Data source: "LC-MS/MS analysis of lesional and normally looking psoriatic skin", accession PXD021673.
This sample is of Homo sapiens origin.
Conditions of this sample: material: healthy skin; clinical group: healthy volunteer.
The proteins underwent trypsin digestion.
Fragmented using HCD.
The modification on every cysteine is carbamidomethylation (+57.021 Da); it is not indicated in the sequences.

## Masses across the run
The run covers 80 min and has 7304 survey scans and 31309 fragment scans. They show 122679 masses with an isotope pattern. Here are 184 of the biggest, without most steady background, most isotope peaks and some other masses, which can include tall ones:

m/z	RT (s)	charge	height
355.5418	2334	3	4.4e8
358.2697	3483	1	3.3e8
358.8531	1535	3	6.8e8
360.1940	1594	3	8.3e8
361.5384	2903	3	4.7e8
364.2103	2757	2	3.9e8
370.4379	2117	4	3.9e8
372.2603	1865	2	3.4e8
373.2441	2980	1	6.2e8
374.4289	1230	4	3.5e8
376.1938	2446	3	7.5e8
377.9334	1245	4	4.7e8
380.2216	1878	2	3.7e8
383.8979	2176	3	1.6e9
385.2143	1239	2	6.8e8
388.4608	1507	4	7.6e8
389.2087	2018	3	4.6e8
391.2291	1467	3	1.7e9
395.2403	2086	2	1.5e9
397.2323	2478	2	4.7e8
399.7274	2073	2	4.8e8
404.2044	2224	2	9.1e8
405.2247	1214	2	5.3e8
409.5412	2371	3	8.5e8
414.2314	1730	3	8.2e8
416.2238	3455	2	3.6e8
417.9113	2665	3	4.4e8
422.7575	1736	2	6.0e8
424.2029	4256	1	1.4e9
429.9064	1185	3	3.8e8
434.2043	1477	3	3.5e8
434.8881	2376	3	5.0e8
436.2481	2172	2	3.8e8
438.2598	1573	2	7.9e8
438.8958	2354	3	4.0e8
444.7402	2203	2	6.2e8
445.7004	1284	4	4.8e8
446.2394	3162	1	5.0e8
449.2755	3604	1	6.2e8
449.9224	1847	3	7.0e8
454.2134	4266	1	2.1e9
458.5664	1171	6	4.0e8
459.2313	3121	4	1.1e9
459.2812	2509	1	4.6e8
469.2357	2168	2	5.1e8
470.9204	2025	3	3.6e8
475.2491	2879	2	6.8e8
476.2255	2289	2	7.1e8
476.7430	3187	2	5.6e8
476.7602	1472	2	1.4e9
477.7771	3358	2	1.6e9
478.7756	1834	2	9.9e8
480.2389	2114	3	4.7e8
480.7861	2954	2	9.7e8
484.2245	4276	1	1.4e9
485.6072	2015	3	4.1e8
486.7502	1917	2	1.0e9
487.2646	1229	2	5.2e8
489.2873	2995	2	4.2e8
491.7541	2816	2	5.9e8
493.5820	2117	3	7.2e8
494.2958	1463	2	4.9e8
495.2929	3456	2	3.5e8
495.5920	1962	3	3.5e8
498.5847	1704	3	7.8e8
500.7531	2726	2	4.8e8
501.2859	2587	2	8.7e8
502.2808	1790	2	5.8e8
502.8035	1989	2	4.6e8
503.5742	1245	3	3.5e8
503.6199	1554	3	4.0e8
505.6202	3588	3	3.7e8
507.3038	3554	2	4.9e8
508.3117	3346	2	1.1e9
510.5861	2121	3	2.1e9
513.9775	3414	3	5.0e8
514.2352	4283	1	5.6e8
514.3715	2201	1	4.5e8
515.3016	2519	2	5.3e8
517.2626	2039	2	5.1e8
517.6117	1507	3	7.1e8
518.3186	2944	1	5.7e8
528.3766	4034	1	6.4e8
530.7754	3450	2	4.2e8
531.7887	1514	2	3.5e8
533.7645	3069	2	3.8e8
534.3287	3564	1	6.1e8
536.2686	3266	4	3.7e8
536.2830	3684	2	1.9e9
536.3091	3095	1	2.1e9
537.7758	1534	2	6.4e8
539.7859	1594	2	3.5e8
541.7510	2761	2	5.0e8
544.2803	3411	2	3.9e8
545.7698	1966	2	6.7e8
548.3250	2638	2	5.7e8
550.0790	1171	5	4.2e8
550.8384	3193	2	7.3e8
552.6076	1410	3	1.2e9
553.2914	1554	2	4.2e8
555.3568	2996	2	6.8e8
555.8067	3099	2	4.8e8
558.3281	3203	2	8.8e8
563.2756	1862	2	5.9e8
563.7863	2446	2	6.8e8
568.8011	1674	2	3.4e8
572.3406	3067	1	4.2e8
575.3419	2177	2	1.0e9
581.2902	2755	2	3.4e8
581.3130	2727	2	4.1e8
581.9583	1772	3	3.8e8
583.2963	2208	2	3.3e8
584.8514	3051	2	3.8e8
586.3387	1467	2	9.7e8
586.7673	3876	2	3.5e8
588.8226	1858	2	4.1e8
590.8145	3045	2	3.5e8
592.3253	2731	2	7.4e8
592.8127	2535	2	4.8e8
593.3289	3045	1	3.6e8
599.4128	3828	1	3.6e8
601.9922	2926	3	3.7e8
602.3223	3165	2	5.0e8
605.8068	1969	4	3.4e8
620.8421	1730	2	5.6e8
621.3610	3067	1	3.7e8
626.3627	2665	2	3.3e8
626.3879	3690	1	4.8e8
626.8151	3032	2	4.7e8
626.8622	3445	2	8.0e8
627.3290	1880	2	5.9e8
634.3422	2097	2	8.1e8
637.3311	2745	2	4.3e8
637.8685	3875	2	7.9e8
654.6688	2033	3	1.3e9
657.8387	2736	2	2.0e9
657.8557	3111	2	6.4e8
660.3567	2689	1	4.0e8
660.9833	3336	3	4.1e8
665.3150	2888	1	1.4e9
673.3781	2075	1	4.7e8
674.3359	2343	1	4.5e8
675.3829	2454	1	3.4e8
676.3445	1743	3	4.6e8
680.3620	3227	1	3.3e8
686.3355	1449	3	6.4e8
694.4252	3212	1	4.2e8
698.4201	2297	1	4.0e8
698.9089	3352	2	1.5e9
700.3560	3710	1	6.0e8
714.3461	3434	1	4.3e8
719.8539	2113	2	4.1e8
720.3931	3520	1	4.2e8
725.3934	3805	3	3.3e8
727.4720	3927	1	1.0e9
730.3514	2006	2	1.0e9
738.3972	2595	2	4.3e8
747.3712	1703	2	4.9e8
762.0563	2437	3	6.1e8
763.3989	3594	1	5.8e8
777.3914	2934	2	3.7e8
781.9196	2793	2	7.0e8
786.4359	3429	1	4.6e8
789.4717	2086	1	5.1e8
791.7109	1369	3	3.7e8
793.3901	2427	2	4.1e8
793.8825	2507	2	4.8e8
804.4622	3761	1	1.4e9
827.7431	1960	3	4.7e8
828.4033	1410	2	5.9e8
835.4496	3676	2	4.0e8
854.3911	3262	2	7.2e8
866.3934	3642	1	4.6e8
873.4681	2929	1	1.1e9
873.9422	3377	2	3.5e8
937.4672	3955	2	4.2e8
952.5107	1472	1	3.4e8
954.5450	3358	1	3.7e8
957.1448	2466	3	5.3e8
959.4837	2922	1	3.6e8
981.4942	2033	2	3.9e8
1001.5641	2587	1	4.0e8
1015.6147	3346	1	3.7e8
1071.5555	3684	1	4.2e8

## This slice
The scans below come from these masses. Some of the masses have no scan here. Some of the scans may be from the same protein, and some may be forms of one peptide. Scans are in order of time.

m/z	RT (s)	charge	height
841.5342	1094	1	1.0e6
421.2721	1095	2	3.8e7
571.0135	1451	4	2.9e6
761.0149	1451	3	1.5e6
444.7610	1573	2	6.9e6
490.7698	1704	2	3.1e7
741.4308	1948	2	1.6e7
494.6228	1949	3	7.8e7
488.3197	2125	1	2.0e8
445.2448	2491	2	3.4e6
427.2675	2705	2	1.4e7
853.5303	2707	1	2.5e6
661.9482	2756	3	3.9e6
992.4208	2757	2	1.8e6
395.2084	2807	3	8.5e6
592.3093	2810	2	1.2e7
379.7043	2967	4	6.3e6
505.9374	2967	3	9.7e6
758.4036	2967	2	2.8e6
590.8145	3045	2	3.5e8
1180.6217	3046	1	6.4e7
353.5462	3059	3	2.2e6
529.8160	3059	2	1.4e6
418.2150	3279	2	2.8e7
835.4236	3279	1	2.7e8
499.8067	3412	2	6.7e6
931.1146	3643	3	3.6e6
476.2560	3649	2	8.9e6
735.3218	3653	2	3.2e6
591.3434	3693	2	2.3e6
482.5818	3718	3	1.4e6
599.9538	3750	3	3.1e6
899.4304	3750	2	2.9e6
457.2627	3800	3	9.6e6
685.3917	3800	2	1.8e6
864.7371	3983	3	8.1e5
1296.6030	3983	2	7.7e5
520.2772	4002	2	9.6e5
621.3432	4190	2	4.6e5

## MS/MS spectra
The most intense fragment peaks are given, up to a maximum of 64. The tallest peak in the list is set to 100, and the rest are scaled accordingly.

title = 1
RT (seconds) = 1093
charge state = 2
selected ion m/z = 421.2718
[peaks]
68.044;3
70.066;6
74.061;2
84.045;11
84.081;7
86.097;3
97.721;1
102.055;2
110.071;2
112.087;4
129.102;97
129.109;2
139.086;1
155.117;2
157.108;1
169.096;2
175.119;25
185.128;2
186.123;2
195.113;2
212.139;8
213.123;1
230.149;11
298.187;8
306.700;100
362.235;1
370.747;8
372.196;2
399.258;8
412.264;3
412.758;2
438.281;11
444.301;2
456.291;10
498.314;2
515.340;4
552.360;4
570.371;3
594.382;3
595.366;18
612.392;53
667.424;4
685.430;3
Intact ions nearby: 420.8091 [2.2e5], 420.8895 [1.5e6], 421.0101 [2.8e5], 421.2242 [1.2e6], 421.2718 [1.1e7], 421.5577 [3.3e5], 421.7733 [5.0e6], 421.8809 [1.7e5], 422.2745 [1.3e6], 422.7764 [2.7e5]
Best match: TKPAIRR - 99%
Peak annotations:
70.066 P immonium
74.061 a1
84.081 K-NH3 immonium
86.097 L/I immonium
112.087 R-NH3 immonium
157.108 y1-H2O
169.096 int(PA)
175.119 y1
185.128 int(AI)
212.139 b2-H2O
213.123 b2-NH3
230.149 b2
298.187 y5-NH3²⁺
306.700 y5²⁺
362.235 y6-NH3²⁺
370.747 y6²⁺
412.264 parent-H2O²⁺
412.758 parent-NH3²⁺
438.281 int(PAIR)
444.301 y3
498.314 y4-NH3
515.340 y4
595.366 y5-NH3
612.392 y5
667.424 b6

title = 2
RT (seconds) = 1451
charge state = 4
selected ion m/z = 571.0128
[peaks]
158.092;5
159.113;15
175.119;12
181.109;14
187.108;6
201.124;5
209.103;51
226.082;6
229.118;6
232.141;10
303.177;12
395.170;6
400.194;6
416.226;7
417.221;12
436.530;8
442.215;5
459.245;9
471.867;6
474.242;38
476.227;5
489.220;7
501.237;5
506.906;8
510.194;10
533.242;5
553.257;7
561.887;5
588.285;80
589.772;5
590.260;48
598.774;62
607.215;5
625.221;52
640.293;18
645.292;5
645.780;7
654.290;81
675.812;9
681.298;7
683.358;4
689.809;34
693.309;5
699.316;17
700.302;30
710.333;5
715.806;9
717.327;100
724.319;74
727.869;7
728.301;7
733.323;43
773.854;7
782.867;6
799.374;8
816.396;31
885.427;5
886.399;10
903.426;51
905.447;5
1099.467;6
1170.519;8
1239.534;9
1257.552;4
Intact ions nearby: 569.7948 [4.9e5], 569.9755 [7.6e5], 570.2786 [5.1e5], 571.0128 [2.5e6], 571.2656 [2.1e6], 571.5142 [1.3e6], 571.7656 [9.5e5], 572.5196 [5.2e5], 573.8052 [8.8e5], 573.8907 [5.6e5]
Best match: HAGEDDLGRGGNQASVENGNAGR - 99%
Peak annotations:
158.092 y1-NH3
159.113 int(SV-CO)
175.119 y1
181.109 a2
187.108 int(SV)
201.124 int(DL-CO)
209.103 b2
229.118 int(DL)
232.141 y2
303.177 y3
395.170 b4
400.194 y4-NH3
417.221 y4
436.530 b13³⁺
474.242 y5
489.220 b15³⁺
510.194 b5
533.242 b11²⁺
588.285 y6
590.260 b12²⁺
607.215 b6-H2O
625.221 b6
645.292 b13-H2O²⁺
645.780 b13-NH3²⁺
654.290 b13²⁺
681.298 b14-NH3²⁺
689.809 b14²⁺
699.316 y7-H2O
700.302 y7-NH3
717.327 y7
724.319 b15-H2O²⁺
733.323 b15²⁺
773.854 b16-H2O²⁺
799.374 y8-NH3
816.396 y8
886.399 y9-NH3
903.426 y9

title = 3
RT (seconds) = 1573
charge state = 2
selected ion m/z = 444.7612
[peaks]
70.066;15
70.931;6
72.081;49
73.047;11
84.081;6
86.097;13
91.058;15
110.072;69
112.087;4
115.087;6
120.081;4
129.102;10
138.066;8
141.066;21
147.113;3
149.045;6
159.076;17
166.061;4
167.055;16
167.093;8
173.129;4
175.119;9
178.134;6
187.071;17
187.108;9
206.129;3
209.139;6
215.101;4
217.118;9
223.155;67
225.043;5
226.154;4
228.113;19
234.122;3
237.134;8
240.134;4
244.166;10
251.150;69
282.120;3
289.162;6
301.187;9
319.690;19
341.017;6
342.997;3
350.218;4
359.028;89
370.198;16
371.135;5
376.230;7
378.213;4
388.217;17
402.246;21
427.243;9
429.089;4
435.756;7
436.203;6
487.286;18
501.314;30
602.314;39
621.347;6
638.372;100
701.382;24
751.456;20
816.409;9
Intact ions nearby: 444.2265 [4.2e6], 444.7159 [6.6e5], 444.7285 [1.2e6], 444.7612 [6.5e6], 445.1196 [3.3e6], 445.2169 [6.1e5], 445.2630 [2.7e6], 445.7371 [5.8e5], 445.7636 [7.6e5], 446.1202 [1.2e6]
Best match: HLHVLGGR - 70%; or HIHVLGGR - 25%
Mass alone cannot separate the I and L versions.
Peak annotations for the first candidate:
72.081 V immonium
86.097 L/I immonium
110.072 H immonium
112.087 R-NH3 immonium
175.119 y1
209.139 int(HV-CO)
223.155 a2
237.134 int(HV)
251.150 b2
289.162 y3
319.690 y6²⁺
350.218 int(LHV)
370.198 b3-H2O
376.230 y7²⁺
402.246 y4
435.756 parent-H2O²⁺
501.314 y5
621.347 y6-NH3
638.372 y6
751.456 y7

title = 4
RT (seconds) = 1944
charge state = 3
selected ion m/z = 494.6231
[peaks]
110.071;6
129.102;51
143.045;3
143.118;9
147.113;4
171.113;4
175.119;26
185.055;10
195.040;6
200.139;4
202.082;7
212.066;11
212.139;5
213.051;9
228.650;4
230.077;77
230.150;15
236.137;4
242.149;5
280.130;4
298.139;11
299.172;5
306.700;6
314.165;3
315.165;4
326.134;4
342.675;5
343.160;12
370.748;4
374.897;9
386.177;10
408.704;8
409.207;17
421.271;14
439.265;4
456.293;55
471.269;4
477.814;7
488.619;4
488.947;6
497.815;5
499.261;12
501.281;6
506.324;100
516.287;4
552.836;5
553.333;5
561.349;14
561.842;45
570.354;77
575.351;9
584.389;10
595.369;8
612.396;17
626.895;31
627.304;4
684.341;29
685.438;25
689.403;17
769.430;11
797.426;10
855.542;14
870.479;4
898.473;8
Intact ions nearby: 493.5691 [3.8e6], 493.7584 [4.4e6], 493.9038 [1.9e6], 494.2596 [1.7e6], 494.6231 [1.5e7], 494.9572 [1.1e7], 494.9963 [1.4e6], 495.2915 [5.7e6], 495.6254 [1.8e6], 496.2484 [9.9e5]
Relative to scan 1, the neutral mass is about 640.32 Da heavier. Recurring here: that scan's y1, y5, y5²⁺ and y6²⁺.
Best match: DNIQGITKPAIRR - 99%
Peak annotations:
143.118 int(GI-CO)
171.113 int(GI)
175.119 y1
202.082 a2
212.066 b2-H2O
212.139 int(TK-H2O)
213.051 b2-NH3
230.077 b2
230.150 int(TK)
242.149 int(IQ)
299.172 int(IQG)
306.700 y5²⁺
315.165 a3
326.134 b3-NH3
343.160 b3
370.748 y6²⁺
421.271 y7²⁺
477.814 y8²⁺
488.619 parent-H2O³⁺
488.947 parent-NH3³⁺
497.815 y9-NH3²⁺
506.324 y9²⁺
561.349 y10-H2O²⁺
561.842 y10-NH3²⁺
570.354 y10²⁺
595.369 y5-NH3
612.396 y5
626.895 y11²⁺

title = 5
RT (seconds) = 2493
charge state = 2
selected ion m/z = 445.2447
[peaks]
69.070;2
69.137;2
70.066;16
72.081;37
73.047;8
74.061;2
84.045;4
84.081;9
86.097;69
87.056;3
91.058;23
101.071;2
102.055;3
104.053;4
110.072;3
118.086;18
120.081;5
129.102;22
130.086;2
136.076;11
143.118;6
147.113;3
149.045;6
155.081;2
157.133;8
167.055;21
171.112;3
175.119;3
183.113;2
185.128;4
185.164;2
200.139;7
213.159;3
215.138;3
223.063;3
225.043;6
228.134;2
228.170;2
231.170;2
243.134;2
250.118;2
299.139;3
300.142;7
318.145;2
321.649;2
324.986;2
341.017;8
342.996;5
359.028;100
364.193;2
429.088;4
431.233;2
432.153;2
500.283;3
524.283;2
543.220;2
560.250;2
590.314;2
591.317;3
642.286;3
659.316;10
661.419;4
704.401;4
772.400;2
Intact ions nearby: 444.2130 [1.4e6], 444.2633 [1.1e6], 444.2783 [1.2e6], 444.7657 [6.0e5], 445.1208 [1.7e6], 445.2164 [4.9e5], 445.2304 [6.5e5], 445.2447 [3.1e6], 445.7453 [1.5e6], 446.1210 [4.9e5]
Best match: no peptide assigned

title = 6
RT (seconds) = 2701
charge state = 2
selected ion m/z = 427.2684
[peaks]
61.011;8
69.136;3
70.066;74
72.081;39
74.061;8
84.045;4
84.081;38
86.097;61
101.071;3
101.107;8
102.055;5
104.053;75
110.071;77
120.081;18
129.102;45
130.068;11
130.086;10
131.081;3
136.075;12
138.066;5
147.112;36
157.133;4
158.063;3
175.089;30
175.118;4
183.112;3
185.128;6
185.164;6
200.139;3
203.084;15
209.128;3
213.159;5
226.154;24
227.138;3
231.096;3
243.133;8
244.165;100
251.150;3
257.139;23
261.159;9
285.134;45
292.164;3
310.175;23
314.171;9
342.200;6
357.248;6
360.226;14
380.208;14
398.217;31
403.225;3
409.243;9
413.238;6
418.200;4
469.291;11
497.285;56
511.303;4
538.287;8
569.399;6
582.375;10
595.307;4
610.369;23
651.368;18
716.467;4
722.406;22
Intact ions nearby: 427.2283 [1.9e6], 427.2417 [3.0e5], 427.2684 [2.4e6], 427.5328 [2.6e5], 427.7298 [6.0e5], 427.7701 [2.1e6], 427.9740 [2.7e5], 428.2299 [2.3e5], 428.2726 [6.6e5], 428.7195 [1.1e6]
Best match: HFLVIPK - 99%
Peak annotations:
70.066 P immonium
72.081 V immonium
84.081 K-NH3 immonium
86.097 L/I immonium
101.107 K immonium
110.071 H immonium
120.081 F immonium
129.102 y1-H2O
130.086 y1-NH3
147.112 y1
185.164 int(LV-CO)
213.159 int(LV)
226.154 y2-H2O
227.138 y2-NH3
244.165 y2
257.139 a2
261.159 int(FL)
285.134 b2
357.248 y3
360.226 int(FLV)
380.208 b3-H2O
398.217 b3
469.291 a4
497.285 b4
569.399 y5
582.375 a5
610.369 b5
716.467 y6

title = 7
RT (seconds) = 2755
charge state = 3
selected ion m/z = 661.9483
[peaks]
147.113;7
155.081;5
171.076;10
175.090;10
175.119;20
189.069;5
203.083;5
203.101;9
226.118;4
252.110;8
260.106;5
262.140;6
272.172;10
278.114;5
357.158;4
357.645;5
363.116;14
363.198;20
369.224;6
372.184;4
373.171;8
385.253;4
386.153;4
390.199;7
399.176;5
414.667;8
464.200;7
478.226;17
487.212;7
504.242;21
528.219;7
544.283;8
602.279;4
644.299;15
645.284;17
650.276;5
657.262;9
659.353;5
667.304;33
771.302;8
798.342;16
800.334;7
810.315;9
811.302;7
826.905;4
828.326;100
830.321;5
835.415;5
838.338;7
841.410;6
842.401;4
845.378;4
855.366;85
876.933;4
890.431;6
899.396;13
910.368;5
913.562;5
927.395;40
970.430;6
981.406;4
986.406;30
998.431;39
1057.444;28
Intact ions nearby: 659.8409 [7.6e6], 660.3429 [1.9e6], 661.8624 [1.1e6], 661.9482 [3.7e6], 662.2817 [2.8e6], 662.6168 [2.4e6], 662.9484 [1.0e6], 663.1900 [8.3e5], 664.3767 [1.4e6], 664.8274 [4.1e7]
Best match: HNFEEGGGVAMGMYNQDK - 99%
Peak annotations:
147.113 y1
175.090 int(AM-CO)
189.069 int(MG)
203.083 int(AM)
252.110 b2
260.106 int(AMG)
262.140 y2
278.114 int(YN)
357.645 b6²⁺
372.184 y3-H2O
373.171 y3-NH3
386.153 b7²⁺
390.199 y3
399.176 b3
414.667 b8²⁺
464.200 b9²⁺
487.212 y4-NH3
504.242 y4
528.219 b4
650.276 y5-NH3
657.262 b5
667.304 y5
771.302 b7
798.342 y6
800.334 a8
810.315 b8-H2O
811.302 b8-NH3
828.326 b8
838.338 y7-NH3
855.366 y7
899.396 a9
910.368 b9-NH3
927.395 b9
970.430 a10
981.406 b10-NH3
986.406 y8
998.431 b10
1057.444 y9

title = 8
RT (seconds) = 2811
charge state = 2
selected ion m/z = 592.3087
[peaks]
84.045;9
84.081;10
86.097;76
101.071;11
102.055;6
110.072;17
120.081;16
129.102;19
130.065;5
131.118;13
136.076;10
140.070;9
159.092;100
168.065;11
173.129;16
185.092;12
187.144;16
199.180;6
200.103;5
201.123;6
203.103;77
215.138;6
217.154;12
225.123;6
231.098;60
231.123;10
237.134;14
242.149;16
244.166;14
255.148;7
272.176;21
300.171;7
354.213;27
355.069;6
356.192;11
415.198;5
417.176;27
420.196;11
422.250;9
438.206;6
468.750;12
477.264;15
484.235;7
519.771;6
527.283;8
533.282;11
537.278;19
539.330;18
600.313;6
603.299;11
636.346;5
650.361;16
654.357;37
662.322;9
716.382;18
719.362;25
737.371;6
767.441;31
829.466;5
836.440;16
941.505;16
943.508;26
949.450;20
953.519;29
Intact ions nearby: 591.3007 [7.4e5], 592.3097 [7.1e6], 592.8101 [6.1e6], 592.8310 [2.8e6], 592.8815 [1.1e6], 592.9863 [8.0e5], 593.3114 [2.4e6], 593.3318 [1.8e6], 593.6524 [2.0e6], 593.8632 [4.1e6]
Best match: TEWLDGKHVV - 99%
Peak annotations:
84.045 E-H2O immonium
84.081 K-NH3 immonium
86.097 L/I immonium
102.055 E immonium
110.072 H immonium
159.092 W immonium
203.103 a2
217.154 y2
231.098 b2
237.134 int(HV)
272.176 int(WL-CO)
300.171 int(WL)
354.213 y3
415.198 int(WLD)
417.176 b3
422.250 int(GKHV)
438.206 int(DGKH)
468.750 y8-NH3²⁺
477.264 y8²⁺
484.235 b8²⁺
539.330 y5
636.346 y6-H2O
654.357 y6
767.441 y7
949.450 b8-H2O
953.519 y8

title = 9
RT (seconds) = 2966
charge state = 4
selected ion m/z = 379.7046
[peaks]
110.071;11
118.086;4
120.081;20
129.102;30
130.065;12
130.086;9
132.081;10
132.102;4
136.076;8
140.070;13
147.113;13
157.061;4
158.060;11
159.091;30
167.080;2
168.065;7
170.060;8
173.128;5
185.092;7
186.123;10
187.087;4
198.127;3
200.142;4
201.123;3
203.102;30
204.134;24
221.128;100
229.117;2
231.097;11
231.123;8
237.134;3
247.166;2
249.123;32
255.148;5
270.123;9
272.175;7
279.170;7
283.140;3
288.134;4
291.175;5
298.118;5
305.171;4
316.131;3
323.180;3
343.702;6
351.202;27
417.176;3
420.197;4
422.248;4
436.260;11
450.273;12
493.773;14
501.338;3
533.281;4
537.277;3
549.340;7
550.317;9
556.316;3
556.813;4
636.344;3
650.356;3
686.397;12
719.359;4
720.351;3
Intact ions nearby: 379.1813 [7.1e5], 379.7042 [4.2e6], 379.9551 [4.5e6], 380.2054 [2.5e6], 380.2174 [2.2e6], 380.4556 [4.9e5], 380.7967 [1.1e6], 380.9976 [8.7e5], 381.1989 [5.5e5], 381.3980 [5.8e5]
Compared with scan 8, this peptide measures about 332.19 Da heavier. Shared peaks include that scan's b2 and b3. Moved by the same mass: scan 8's y2 to 549.340 (y5 here), y3 to 686.397 (y6 here).
Best match: TEWLDGKHVVFGK - 99%
Peak annotations:
110.071 H immonium
120.081 F immonium
129.102 y1-H2O
130.086 y1-NH3
147.113 y1
159.091 W immonium
186.123 y2-H2O
203.102 a2
204.134 y2
231.097 b2
291.175 y8³⁺
323.180 int(GKH)
343.702 y6²⁺
351.202 y3
417.176 b3
422.248 int(GKHV)
436.260 y8²⁺
450.273 y4
493.773 y9²⁺
549.340 y5
550.317 y10²⁺
686.397 y6

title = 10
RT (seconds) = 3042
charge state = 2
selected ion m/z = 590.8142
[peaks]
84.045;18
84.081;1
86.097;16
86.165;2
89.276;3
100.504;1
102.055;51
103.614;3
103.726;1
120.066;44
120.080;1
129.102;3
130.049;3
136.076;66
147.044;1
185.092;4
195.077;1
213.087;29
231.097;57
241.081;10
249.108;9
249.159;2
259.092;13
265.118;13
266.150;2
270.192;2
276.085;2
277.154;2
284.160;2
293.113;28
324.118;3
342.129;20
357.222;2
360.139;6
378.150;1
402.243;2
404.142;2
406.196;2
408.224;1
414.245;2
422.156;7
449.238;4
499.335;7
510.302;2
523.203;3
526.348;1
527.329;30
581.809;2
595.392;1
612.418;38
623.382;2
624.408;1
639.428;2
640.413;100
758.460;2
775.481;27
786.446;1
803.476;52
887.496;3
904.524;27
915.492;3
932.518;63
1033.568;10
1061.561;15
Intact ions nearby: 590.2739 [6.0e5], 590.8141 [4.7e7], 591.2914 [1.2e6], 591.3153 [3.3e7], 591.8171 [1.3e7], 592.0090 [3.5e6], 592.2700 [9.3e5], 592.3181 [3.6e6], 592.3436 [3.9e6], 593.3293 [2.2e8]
Best match: RISGLIYEET - 99%
Peak annotations:
84.045 E-H2O immonium
86.097 L/I immonium
102.055 y1-H2O
120.066 y1
136.076 Y immonium
231.097 y2-H2O
241.081 int(EE-H2O)
249.108 y2
249.159 int(IY-CO)
259.092 int(EE)
265.118 int(YE-CO)
270.192 b2
277.154 int(IY)
293.113 int(YE)
357.222 b3
360.139 y3-H2O
378.150 y3
402.243 b7²⁺
404.142 int(YEE-H2O)
406.196 int(IYE)
414.245 b4
422.156 int(YEE)
499.335 a5
510.302 b5-NH3
523.203 y4-H2O
527.329 b5
581.809 parent-H2O²⁺
612.418 a6
623.382 b6-NH3
640.413 b6
775.481 a7
786.446 b7-NH3
803.476 b7
904.524 a8
915.492 b8-NH3
932.518 b8
1033.568 a9
1061.561 b9

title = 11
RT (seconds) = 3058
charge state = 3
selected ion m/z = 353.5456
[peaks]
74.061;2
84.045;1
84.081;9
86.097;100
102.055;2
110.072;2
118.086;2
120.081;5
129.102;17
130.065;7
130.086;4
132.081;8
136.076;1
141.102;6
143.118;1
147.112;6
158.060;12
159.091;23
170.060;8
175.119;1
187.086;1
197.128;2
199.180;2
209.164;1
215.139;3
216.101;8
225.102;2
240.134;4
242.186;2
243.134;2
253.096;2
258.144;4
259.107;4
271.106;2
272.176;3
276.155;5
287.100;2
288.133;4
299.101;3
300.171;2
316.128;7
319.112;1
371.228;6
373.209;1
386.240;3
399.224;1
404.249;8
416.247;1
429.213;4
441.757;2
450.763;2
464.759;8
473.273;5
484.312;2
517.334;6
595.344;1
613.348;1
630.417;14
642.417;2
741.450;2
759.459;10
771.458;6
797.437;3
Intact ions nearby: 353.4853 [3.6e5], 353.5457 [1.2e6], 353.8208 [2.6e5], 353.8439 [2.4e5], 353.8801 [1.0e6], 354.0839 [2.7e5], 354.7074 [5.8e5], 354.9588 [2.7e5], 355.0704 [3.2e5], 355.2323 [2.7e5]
Best match: IWELIKEK - 99%
Peak annotations:
74.061 y1²⁺
84.045 E-H2O immonium
84.081 K-NH3 immonium
86.097 L/I immonium
102.055 E immonium
129.102 y1-H2O
130.086 y1-NH3
147.112 y1
159.091 W immonium
215.139 int(EL-CO)
242.186 int(IK)
243.134 int(EL)
258.144 y2-H2O
272.176 a2
276.155 y2
288.133 int(WE-CO)
300.171 b2
316.128 int(WE)
371.228 y6-H2O²⁺
386.240 y3-H2O
404.249 y3
429.213 b3
464.759 y7-NH3²⁺
473.273 y7²⁺
484.312 int(ELIK)
517.334 y4
630.417 y5
741.450 y6-H2O
759.459 y6

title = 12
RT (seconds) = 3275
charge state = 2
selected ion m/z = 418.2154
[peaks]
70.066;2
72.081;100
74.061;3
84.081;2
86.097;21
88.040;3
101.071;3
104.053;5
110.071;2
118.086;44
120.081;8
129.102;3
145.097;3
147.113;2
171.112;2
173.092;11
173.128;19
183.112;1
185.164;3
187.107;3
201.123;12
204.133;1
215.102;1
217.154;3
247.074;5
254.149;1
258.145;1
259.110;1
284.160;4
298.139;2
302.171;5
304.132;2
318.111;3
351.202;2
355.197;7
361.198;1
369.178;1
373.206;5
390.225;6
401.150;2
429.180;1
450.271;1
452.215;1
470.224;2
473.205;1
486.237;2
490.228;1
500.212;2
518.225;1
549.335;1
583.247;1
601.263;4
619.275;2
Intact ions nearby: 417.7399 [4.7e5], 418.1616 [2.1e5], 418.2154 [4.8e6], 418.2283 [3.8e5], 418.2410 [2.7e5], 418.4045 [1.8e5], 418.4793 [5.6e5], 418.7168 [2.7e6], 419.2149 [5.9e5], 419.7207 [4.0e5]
Best match: TVTAMDVV - 95%
Peak annotations:
72.081 V immonium
74.061 a1
88.040 D immonium
104.053 M immonium
118.086 y1
145.097 int(TA-CO)
173.092 int(TA)
173.128 a2
183.112 b2-H2O
187.107 int(DV-CO)
201.123 b2
215.102 int(DV)
217.154 y2
247.074 int(MD)
284.160 b3-H2O
302.171 b3
304.132 int(TAM)
318.111 int(AMD)
355.197 b4-H2O
373.206 b4
486.237 b5-H2O
601.263 b6-H2O
619.275 b6

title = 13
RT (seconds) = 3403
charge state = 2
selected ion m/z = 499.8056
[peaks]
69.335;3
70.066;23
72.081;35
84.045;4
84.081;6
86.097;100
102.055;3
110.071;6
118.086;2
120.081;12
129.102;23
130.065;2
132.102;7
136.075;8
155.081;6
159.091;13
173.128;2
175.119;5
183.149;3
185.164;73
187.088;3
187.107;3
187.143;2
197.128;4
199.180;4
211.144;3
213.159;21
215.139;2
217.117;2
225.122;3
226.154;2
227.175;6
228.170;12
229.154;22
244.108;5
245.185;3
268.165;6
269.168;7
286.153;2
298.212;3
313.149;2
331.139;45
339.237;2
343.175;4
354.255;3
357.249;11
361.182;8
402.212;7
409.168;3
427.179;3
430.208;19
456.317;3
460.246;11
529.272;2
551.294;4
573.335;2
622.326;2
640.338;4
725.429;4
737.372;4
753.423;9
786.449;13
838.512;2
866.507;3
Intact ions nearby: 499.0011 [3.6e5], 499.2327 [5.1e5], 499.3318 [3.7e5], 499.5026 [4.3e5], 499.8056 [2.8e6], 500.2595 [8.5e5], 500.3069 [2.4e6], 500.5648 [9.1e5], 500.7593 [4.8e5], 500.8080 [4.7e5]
Best match: LVSGWVKPI - 98%
Peak annotations:
70.066 P immonium
72.081 V immonium
84.081 K-NH3 immonium
86.097 L/I immonium
132.102 y1
159.091 W immonium
185.164 a2
187.107 int(VS)
211.144 y2-H2O
213.159 b2
226.154 int(KP)
228.170 int(VK)
229.154 y2
244.108 int(GW)
286.153 int(WV)
331.139 int(SGW)
339.237 y3-H2O
343.175 int(GWV)
357.249 y3
430.208 int(VSGW)
456.317 y4
753.423 b7-NH3
786.449 y7

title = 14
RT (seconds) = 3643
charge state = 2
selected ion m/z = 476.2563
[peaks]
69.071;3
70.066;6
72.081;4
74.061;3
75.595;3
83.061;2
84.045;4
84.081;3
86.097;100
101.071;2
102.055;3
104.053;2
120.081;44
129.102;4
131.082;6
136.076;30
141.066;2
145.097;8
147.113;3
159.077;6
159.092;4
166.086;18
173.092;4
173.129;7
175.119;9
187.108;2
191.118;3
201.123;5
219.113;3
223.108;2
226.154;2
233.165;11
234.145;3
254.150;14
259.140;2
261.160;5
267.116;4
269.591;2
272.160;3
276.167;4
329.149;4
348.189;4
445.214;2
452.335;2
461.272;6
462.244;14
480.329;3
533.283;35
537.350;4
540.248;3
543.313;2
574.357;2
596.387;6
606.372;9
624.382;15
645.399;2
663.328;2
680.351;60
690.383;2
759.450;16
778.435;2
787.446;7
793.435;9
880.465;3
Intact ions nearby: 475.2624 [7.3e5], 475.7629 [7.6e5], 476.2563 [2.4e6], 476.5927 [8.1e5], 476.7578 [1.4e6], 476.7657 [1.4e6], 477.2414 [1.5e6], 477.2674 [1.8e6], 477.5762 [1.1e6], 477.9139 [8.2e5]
Best match: ASIFAWTR - 99%
Peak annotations:
74.061 T immonium
86.097 L/I immonium
120.081 F immonium
131.082 a2
141.066 b2-H2O
159.077 b2
159.092 W immonium
173.129 int(SI-CO)
175.119 y1
191.118 int(FA-CO)
201.123 int(SI)
219.113 int(FA)
233.165 int(IF-CO)
254.150 b3-H2O
259.140 y2-NH3
261.160 int(IF)
272.160 b3
276.167 y2
348.189 int(SIF)
462.244 y3
533.283 y4
663.328 y5-NH3
680.351 y5
793.435 y6
880.465 y7

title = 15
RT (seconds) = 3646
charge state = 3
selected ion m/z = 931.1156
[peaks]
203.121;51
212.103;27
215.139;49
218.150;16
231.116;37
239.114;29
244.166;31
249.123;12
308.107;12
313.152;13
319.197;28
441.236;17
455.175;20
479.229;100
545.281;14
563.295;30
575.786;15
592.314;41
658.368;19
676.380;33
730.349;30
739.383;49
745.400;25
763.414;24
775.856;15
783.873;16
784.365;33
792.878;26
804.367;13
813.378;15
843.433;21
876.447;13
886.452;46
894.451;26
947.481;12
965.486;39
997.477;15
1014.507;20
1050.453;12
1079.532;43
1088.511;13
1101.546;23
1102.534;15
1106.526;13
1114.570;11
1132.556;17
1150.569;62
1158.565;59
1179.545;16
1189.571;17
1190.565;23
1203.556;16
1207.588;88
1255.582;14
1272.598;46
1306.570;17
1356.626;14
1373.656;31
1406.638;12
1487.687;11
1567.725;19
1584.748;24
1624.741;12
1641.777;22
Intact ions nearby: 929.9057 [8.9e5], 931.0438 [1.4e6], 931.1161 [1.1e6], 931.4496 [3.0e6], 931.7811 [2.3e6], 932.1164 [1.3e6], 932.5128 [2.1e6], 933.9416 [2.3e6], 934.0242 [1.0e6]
Best match: HTGPGILSMANAGPNTNGSQFFICTAK - 99%
Peak annotations:
212.103 int(PN)
218.150 y2
231.116 y4-H2O²⁺
239.114 b2
313.152 int(PNT)
319.197 y3
479.229 y4
545.281 b6-H2O
563.295 b6
575.786 b12²⁺
592.314 y5
658.368 b7-H2O
676.380 b7
739.383 y6
745.400 b8-H2O
763.414 b8
783.873 y14-H2O²⁺
784.365 y14-NH3²⁺
792.878 y14²⁺
876.447 b9-H2O
886.452 y7
894.451 b9
947.481 b10-H2O
965.486 b10
997.477 y8-NH3
1014.507 y8
1079.532 b11
1101.546 y9
1106.526 y21-NH3²⁺
1132.556 b12-H2O
1150.569 b12
1158.565 y10
1189.571 b13-H2O
1190.565 b13-NH3
1207.588 b13
1255.582 y11-NH3
1272.598 y11
1356.626 y12-NH3
1373.656 y12
1487.687 y13
1567.725 y14-NH3
1584.748 y14
1624.741 y15-NH3
1641.777 y15

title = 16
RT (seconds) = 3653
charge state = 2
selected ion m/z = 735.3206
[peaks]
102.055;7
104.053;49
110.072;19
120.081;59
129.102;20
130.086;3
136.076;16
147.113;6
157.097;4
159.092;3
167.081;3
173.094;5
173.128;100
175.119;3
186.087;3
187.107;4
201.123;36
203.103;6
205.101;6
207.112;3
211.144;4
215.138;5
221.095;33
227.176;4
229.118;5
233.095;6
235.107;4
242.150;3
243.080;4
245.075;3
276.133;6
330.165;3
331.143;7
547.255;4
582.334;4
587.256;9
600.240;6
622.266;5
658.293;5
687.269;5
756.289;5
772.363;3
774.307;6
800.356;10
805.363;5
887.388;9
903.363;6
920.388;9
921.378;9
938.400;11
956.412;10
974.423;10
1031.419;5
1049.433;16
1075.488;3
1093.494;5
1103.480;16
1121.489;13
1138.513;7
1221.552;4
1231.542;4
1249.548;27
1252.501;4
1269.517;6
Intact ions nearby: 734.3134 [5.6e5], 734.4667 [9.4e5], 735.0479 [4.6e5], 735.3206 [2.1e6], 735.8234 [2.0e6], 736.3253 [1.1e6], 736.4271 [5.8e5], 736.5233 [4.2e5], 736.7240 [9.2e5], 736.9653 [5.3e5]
Best match: SIEDFAHSSFQMA - 99%
Peak annotations:
102.055 E immonium
104.053 M immonium
110.072 H immonium
120.081 F immonium
173.128 a2
201.123 b2
207.112 int(SF-CO)
221.095 y2
235.107 int(SF)
245.075 int(ED)
276.133 int(FQ)
330.165 b3
331.143 y3-H2O
772.363 a7
800.356 b7
887.388 b8
956.412 b9-H2O
974.423 b9
1093.494 a10
1103.480 b10-H2O
1121.489 b10
1221.552 a11
1231.542 b11-H2O
1249.548 b11
1252.501 y11-NH3
1269.517 y11

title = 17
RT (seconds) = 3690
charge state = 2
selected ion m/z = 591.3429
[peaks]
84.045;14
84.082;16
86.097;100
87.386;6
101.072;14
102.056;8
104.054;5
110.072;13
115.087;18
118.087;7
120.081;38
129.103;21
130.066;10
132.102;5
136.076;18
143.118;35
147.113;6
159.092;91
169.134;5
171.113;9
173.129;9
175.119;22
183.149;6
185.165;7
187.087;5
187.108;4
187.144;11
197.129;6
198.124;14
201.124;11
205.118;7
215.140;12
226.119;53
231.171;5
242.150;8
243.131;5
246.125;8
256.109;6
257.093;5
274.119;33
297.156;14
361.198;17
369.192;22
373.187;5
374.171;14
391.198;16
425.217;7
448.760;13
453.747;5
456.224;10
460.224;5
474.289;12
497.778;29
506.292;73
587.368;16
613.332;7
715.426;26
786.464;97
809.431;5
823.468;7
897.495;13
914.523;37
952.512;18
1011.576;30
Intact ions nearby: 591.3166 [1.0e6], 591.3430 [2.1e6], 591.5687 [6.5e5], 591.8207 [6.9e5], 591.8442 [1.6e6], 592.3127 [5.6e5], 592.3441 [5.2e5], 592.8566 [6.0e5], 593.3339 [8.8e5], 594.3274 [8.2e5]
Best match: GLPQAQLLWR - 99%
Peak annotations:
84.045 Q-NH3 immonium
86.097 L/I immonium
101.072 Q immonium
143.118 a2
159.092 W immonium
171.113 b2
175.119 y1
198.124 int(PQ-CO)
226.119 int(PQ)
242.150 int(QL)
297.156 int(PQA)
361.198 y2
425.217 int(PQAQ)
474.289 y3
497.778 y8-NH3²⁺
506.292 y8²⁺
587.368 y4
715.426 y5
786.464 y6
897.495 y7-NH3
914.523 y7
1011.576 y8

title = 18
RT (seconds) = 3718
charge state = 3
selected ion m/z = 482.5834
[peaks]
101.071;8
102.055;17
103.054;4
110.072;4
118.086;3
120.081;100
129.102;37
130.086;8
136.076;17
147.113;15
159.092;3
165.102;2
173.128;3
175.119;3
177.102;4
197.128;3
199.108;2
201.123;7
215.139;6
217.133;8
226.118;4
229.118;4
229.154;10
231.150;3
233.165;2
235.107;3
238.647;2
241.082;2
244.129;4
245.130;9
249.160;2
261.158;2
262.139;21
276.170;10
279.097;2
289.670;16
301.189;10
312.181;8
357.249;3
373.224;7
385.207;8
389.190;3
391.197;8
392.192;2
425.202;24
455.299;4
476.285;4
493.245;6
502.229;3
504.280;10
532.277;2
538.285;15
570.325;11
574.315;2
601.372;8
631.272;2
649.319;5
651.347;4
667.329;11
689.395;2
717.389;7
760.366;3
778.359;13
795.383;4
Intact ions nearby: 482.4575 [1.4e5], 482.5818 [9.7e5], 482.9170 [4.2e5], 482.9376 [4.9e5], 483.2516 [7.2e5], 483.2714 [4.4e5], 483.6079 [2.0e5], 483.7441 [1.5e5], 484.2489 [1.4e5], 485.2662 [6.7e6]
Best match: FKDIFQEIYDK - 99%
Peak annotations:
101.071 Q immonium
102.055 E immonium
120.081 F immonium
129.102 y1-H2O
130.086 y1-NH3
136.076 Y immonium
147.113 y1
201.123 int(DI-CO)
229.118 int(DI)
233.165 int(IF-CO)
244.129 y2-H2O
261.158 int(IF)
262.139 y2
276.170 b2
279.097 int(YD)
389.190 y6-H2O²⁺
391.197 b3
425.202 y3
476.285 a4
504.280 b4
538.285 y4
649.319 y5-H2O
651.347 b5
667.329 y5
778.359 y6-NH3
795.383 y6

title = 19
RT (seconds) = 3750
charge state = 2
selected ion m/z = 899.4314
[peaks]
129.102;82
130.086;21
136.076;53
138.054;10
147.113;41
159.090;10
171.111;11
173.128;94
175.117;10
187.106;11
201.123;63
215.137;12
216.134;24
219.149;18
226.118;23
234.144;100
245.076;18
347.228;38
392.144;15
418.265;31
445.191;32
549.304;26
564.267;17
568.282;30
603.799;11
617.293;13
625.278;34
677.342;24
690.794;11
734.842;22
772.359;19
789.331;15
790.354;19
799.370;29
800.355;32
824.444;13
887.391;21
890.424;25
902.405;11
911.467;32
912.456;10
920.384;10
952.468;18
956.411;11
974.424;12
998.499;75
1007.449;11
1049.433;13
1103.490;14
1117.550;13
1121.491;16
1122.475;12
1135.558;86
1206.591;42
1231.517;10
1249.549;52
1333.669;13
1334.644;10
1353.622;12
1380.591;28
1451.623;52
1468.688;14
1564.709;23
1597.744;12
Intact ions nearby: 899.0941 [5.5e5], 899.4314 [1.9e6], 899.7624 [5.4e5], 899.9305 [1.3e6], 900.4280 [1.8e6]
Against scan 16, this peptide measures about 328.22 Da heavier. Shared peaks include that scan's b2, b7, b8, b9, b10 and b11. Shifted by that mass: that scan's y2 to 549.304 (y5 here), y11 to 1597.744 (y14 here).
Best match: SIEDFAHSSFQMALSK - 99%
Peak annotations:
129.102 y1-H2O
130.086 y1-NH3
147.113 y1
173.128 a2
201.123 b2
216.134 y2-H2O
234.144 y2
245.076 int(ED)
347.228 y3
392.144 int(EDF)
418.265 y4
445.191 b4
549.304 y5
568.282 y10²⁺
603.799 y11²⁺
625.278 b11²⁺
677.342 y12²⁺
690.794 b12²⁺
734.842 y13²⁺
772.359 a7
790.354 y14-H2O²⁺
799.370 y14²⁺
800.355 b7
824.444 y7
887.391 b8
890.424 parent-H2O²⁺
911.467 y8
956.411 b9-H2O
974.424 b9
998.499 y9
1103.490 b10-H2O
1117.550 y10-H2O
1121.491 b10
1135.558 y10
1206.591 y11
1249.549 b11
1380.591 b12
1451.623 b13
1468.688 y13
1564.709 b14
1597.744 y14

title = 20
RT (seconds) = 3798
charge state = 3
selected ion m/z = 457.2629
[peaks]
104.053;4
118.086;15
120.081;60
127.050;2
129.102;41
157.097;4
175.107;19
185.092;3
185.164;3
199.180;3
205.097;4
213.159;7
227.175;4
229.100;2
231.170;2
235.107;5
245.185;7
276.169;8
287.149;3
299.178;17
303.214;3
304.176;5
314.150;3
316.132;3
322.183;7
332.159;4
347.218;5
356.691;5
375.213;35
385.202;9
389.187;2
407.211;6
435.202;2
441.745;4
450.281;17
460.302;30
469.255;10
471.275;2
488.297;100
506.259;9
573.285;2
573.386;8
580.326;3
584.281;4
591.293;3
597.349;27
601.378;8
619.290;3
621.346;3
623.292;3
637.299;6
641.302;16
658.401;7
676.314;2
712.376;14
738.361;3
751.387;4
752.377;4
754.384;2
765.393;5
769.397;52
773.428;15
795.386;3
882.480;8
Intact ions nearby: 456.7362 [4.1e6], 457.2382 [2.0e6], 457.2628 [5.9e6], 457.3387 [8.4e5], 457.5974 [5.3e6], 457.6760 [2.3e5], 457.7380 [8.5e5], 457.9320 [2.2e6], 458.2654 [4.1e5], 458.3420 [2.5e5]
Best match: RFALLGDFFRK - 99%
Peak annotations:
120.081 F immonium
129.102 y1-H2O
199.180 int(LL-CO)
227.175 int(LL)
287.149 b2-NH3
299.178 y4²⁺
303.214 y2
304.176 b2
347.218 a3
356.691 y5²⁺
375.213 b3
385.202 y6²⁺
441.745 y7²⁺
450.281 y3
460.302 a4
471.275 b4-NH3
488.297 b4
573.386 a5
580.326 y4-NH3
597.349 y4
601.378 b5
658.401 b6
712.376 y5
751.387 y6-H2O
752.377 y6-NH3
769.397 y6
773.428 b7
882.480 y7

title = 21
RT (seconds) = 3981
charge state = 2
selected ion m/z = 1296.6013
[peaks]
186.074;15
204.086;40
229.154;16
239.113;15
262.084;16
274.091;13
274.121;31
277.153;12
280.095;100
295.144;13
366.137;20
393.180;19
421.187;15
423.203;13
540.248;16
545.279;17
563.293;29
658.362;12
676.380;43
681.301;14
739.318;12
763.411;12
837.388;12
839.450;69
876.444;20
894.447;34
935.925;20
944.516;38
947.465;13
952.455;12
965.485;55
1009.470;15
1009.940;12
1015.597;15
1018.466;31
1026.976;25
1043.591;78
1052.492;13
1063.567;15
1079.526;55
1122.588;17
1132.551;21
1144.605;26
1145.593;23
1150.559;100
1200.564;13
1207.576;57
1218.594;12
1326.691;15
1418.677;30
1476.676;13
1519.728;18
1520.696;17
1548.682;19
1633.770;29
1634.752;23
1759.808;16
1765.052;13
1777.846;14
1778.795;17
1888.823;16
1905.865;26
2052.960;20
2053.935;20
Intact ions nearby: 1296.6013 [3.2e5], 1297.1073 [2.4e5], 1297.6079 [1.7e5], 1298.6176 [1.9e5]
Against scan 15, the neutral mass is about 199.14 Da lighter. Recurring here: that scan's b6, b7, b8, b9, b10, b11, b12 and b13. Shifted by that mass: that scan's y4 to 280.095 (y2 here), y6 to 540.248 (y4 here).
Best match: HTGPGILSMANAGPNTNGSQFFICT - 99%
Peak annotations:
239.113 b2
262.084 y2-H2O
274.121 int(IC)
280.095 y2
295.144 int(FF)
393.180 b4
421.187 int(FIC)
423.203 int(QFF)
540.248 y4
545.279 b6-H2O
563.293 b6
658.362 b7-H2O
676.380 b7
763.411 b8
837.388 b18-NH3²⁺
876.444 b9-H2O
894.447 b9
947.465 b10-H2O
965.485 b10
1018.466 b21-NH3²⁺
1026.976 b21²⁺
1079.526 b11
1132.551 b12-H2O
1150.559 b12
1207.576 b13
1418.677 b15
1519.728 b16
1633.770 b17
1759.808 b19-H2O
1777.846 b19
1905.865 b20
2052.960 b21

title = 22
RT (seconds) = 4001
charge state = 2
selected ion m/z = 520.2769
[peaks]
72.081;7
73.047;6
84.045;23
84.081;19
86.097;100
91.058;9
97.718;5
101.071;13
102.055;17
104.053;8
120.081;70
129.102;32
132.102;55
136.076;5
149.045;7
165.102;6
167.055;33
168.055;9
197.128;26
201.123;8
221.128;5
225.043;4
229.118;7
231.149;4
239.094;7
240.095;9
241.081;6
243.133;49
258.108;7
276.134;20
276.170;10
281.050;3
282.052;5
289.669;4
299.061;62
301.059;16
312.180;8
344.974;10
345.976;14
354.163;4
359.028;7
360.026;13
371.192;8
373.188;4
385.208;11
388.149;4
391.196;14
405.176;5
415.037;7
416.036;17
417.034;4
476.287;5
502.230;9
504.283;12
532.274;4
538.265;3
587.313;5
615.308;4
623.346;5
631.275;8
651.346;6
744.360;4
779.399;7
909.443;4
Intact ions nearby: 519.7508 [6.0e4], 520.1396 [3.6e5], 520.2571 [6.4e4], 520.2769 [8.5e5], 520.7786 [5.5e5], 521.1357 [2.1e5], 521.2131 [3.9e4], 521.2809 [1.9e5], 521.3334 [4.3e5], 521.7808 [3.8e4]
Relative to scan 18, the neutral mass is about 406.19 Da lighter. Recurring here: scan 18's b2, b3, b4 and b5.
Best match: FKDIFQEI - 98%
Peak annotations:
84.045 E-H2O immonium
84.081 K-NH3 immonium
86.097 L/I immonium
101.071 Q immonium
102.055 E immonium
120.081 F immonium
132.102 y1
243.133 y2-H2O
276.170 b2
371.192 y3-H2O
373.188 b3-H2O
391.196 b3
405.176 int(FQE)
476.287 a4
504.283 b4
651.346 b5
779.399 b6

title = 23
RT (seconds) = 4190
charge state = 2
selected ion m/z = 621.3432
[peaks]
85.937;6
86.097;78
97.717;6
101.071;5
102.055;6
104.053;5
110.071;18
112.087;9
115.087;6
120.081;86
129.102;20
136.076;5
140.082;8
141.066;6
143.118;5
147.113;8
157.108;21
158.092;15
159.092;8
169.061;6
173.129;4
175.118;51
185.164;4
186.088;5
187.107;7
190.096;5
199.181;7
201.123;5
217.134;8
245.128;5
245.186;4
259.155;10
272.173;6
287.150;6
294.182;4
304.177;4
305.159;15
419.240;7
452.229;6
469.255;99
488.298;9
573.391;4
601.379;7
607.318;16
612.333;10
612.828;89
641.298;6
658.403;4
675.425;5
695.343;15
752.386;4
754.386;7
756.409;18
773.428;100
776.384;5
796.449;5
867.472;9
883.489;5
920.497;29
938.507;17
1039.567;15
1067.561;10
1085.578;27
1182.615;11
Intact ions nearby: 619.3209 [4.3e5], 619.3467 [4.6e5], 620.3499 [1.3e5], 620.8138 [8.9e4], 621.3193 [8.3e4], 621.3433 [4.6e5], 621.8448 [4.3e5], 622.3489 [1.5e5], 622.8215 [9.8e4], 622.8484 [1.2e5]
Against scan 20, this peptide measures about 128.10 Da lighter. Shared peaks include scan 20's b2, b4, b5, b6 and b7. Moved by the same mass: scan 20's y2 to 175.118 (y1 here), y4 to 469.255 (y3 here), y6 to 641.298 (y5 here), y7 to 754.386 (y6 here).
Best match: RFALLGDFFR - 99%
Peak annotations:
86.097 L/I immonium
112.087 R-NH3 immonium
120.081 F immonium
157.108 y1-H2O
158.092 y1-NH3
175.118 y1
287.150 b2-NH3
304.177 b2
305.159 y2-NH3
452.229 y3-NH3
469.255 y3
488.298 b4
601.379 b5
612.333 parent-H2O²⁺
612.828 parent-NH3²⁺
641.298 y5
658.403 b6
754.386 y6
756.409 b7-NH3
773.428 b7
867.472 y7
920.497 b8
938.507 y8
1039.567 a9
1067.561 b9
1085.578 y9

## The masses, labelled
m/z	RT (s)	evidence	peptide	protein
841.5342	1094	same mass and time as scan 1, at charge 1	TKPAIRR	H4C1
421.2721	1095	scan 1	TKPAIRR	H4C1
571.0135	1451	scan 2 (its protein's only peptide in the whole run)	HAGEDDLGRGGNQASVENGNAGR	SOD3 (rests on one peptide)
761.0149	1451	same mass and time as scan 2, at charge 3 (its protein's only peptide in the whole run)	HAGEDDLGRGGNQASVENGNAGR	SOD3 (rests on one peptide)
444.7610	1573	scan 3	HLHVLGGR (I or L uncertain)	HINT1 (or a close relative)
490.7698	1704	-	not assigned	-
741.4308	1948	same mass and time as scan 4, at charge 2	DNIQGITKPAIRR	H4C1
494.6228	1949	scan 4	DNIQGITKPAIRR	H4C1
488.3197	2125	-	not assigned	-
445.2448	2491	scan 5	not assigned	-
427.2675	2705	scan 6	HFLVIPK	HINT1 (or a close relative)
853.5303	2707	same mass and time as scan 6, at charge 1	HFLVIPK	HINT1 (or a close relative)
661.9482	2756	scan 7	HNFEEGGGVAMGMYNQDK	IDH1
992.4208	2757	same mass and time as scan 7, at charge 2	HNFEEGGGVAMGMYNQDK	IDH1
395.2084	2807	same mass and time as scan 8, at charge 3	TEWLDGKHVV	PPIA
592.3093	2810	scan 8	TEWLDGKHVV	PPIA
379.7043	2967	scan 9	TEWLDGKHVVFGK	PPIA
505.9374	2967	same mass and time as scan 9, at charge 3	TEWLDGKHVVFGK	PPIA
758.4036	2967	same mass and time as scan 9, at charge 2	TEWLDGKHVVFGK	PPIA
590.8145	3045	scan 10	RISGLIYEET	H4C1
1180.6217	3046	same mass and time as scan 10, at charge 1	RISGLIYEET	H4C1
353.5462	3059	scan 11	IWELIKEK	IDH1 (or a close relative)
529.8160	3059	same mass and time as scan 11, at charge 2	IWELIKEK	IDH1 (or a close relative)
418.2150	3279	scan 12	TVTAMDVV	H4C1
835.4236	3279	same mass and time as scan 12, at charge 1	TVTAMDVV	H4C1
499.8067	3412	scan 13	LVSGWVKPI	IDH1
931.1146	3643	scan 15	HTGPGILSMANAGPNTNGSQFFICTAK	PPIA
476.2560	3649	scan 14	ASIFAWTR	IDH1 (or a close relative)
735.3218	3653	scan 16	SIEDFAHSSFQMA	IDH1
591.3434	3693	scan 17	GLPQAQLLWR	NIBAN2
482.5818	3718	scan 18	FKDIFQEIYDK	IDH1
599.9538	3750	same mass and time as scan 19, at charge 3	SIEDFAHSSFQMALSK	IDH1
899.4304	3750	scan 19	SIEDFAHSSFQMALSK	IDH1
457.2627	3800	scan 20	RFALLGDFFRK	CAMP
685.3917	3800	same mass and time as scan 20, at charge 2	RFALLGDFFRK	CAMP
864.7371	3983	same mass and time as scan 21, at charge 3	HTGPGILSMANAGPNTNGSQFFICT	PPIA
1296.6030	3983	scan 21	HTGPGILSMANAGPNTNGSQFFICT	PPIA
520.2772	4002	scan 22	FKDIFQEI	IDH1 (or a close relative)
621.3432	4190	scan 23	RFALLGDFFR	CAMP

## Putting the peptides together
- Scans 1, 4, 10 and 12: 4 peptides of Histone H4 (H4C1, P62805). These scans cover residues 25-37, 46-55 and 81-88 of its 103 residues.
- Scans 3 and 6: 2 peptides of Adenosine 5'-monophosphoramidase HINT1 (HINT1, P49773). These scans cover residues 51-57 and 112-119 of its 126 residues. Each could also come from a close relative.
- Scans 7, 11, 13, 14, 16, 18, 19 and 22: 8 peptides of Isocitrate dehydrogenase [NADP] cytoplasmic (IDH1, O75874). These scans cover residues 22-29, 120-128, 170-203, 223-233 and 331-338 of its 414 residues. 3 of the peptides could also come from a close relative.
- Scans 8, 9, 15 and 21: 4 peptides of Peptidyl-prolyl cis-trans isomerase A (PPIA, P62937). These scans cover residues 92-131 of its 165 residues.
- Scans 20 and 23: 2 peptides of Cathelicidin antimicrobial peptide (CAMP, P49913). These scans cover residues 131-141 of its 170 residues.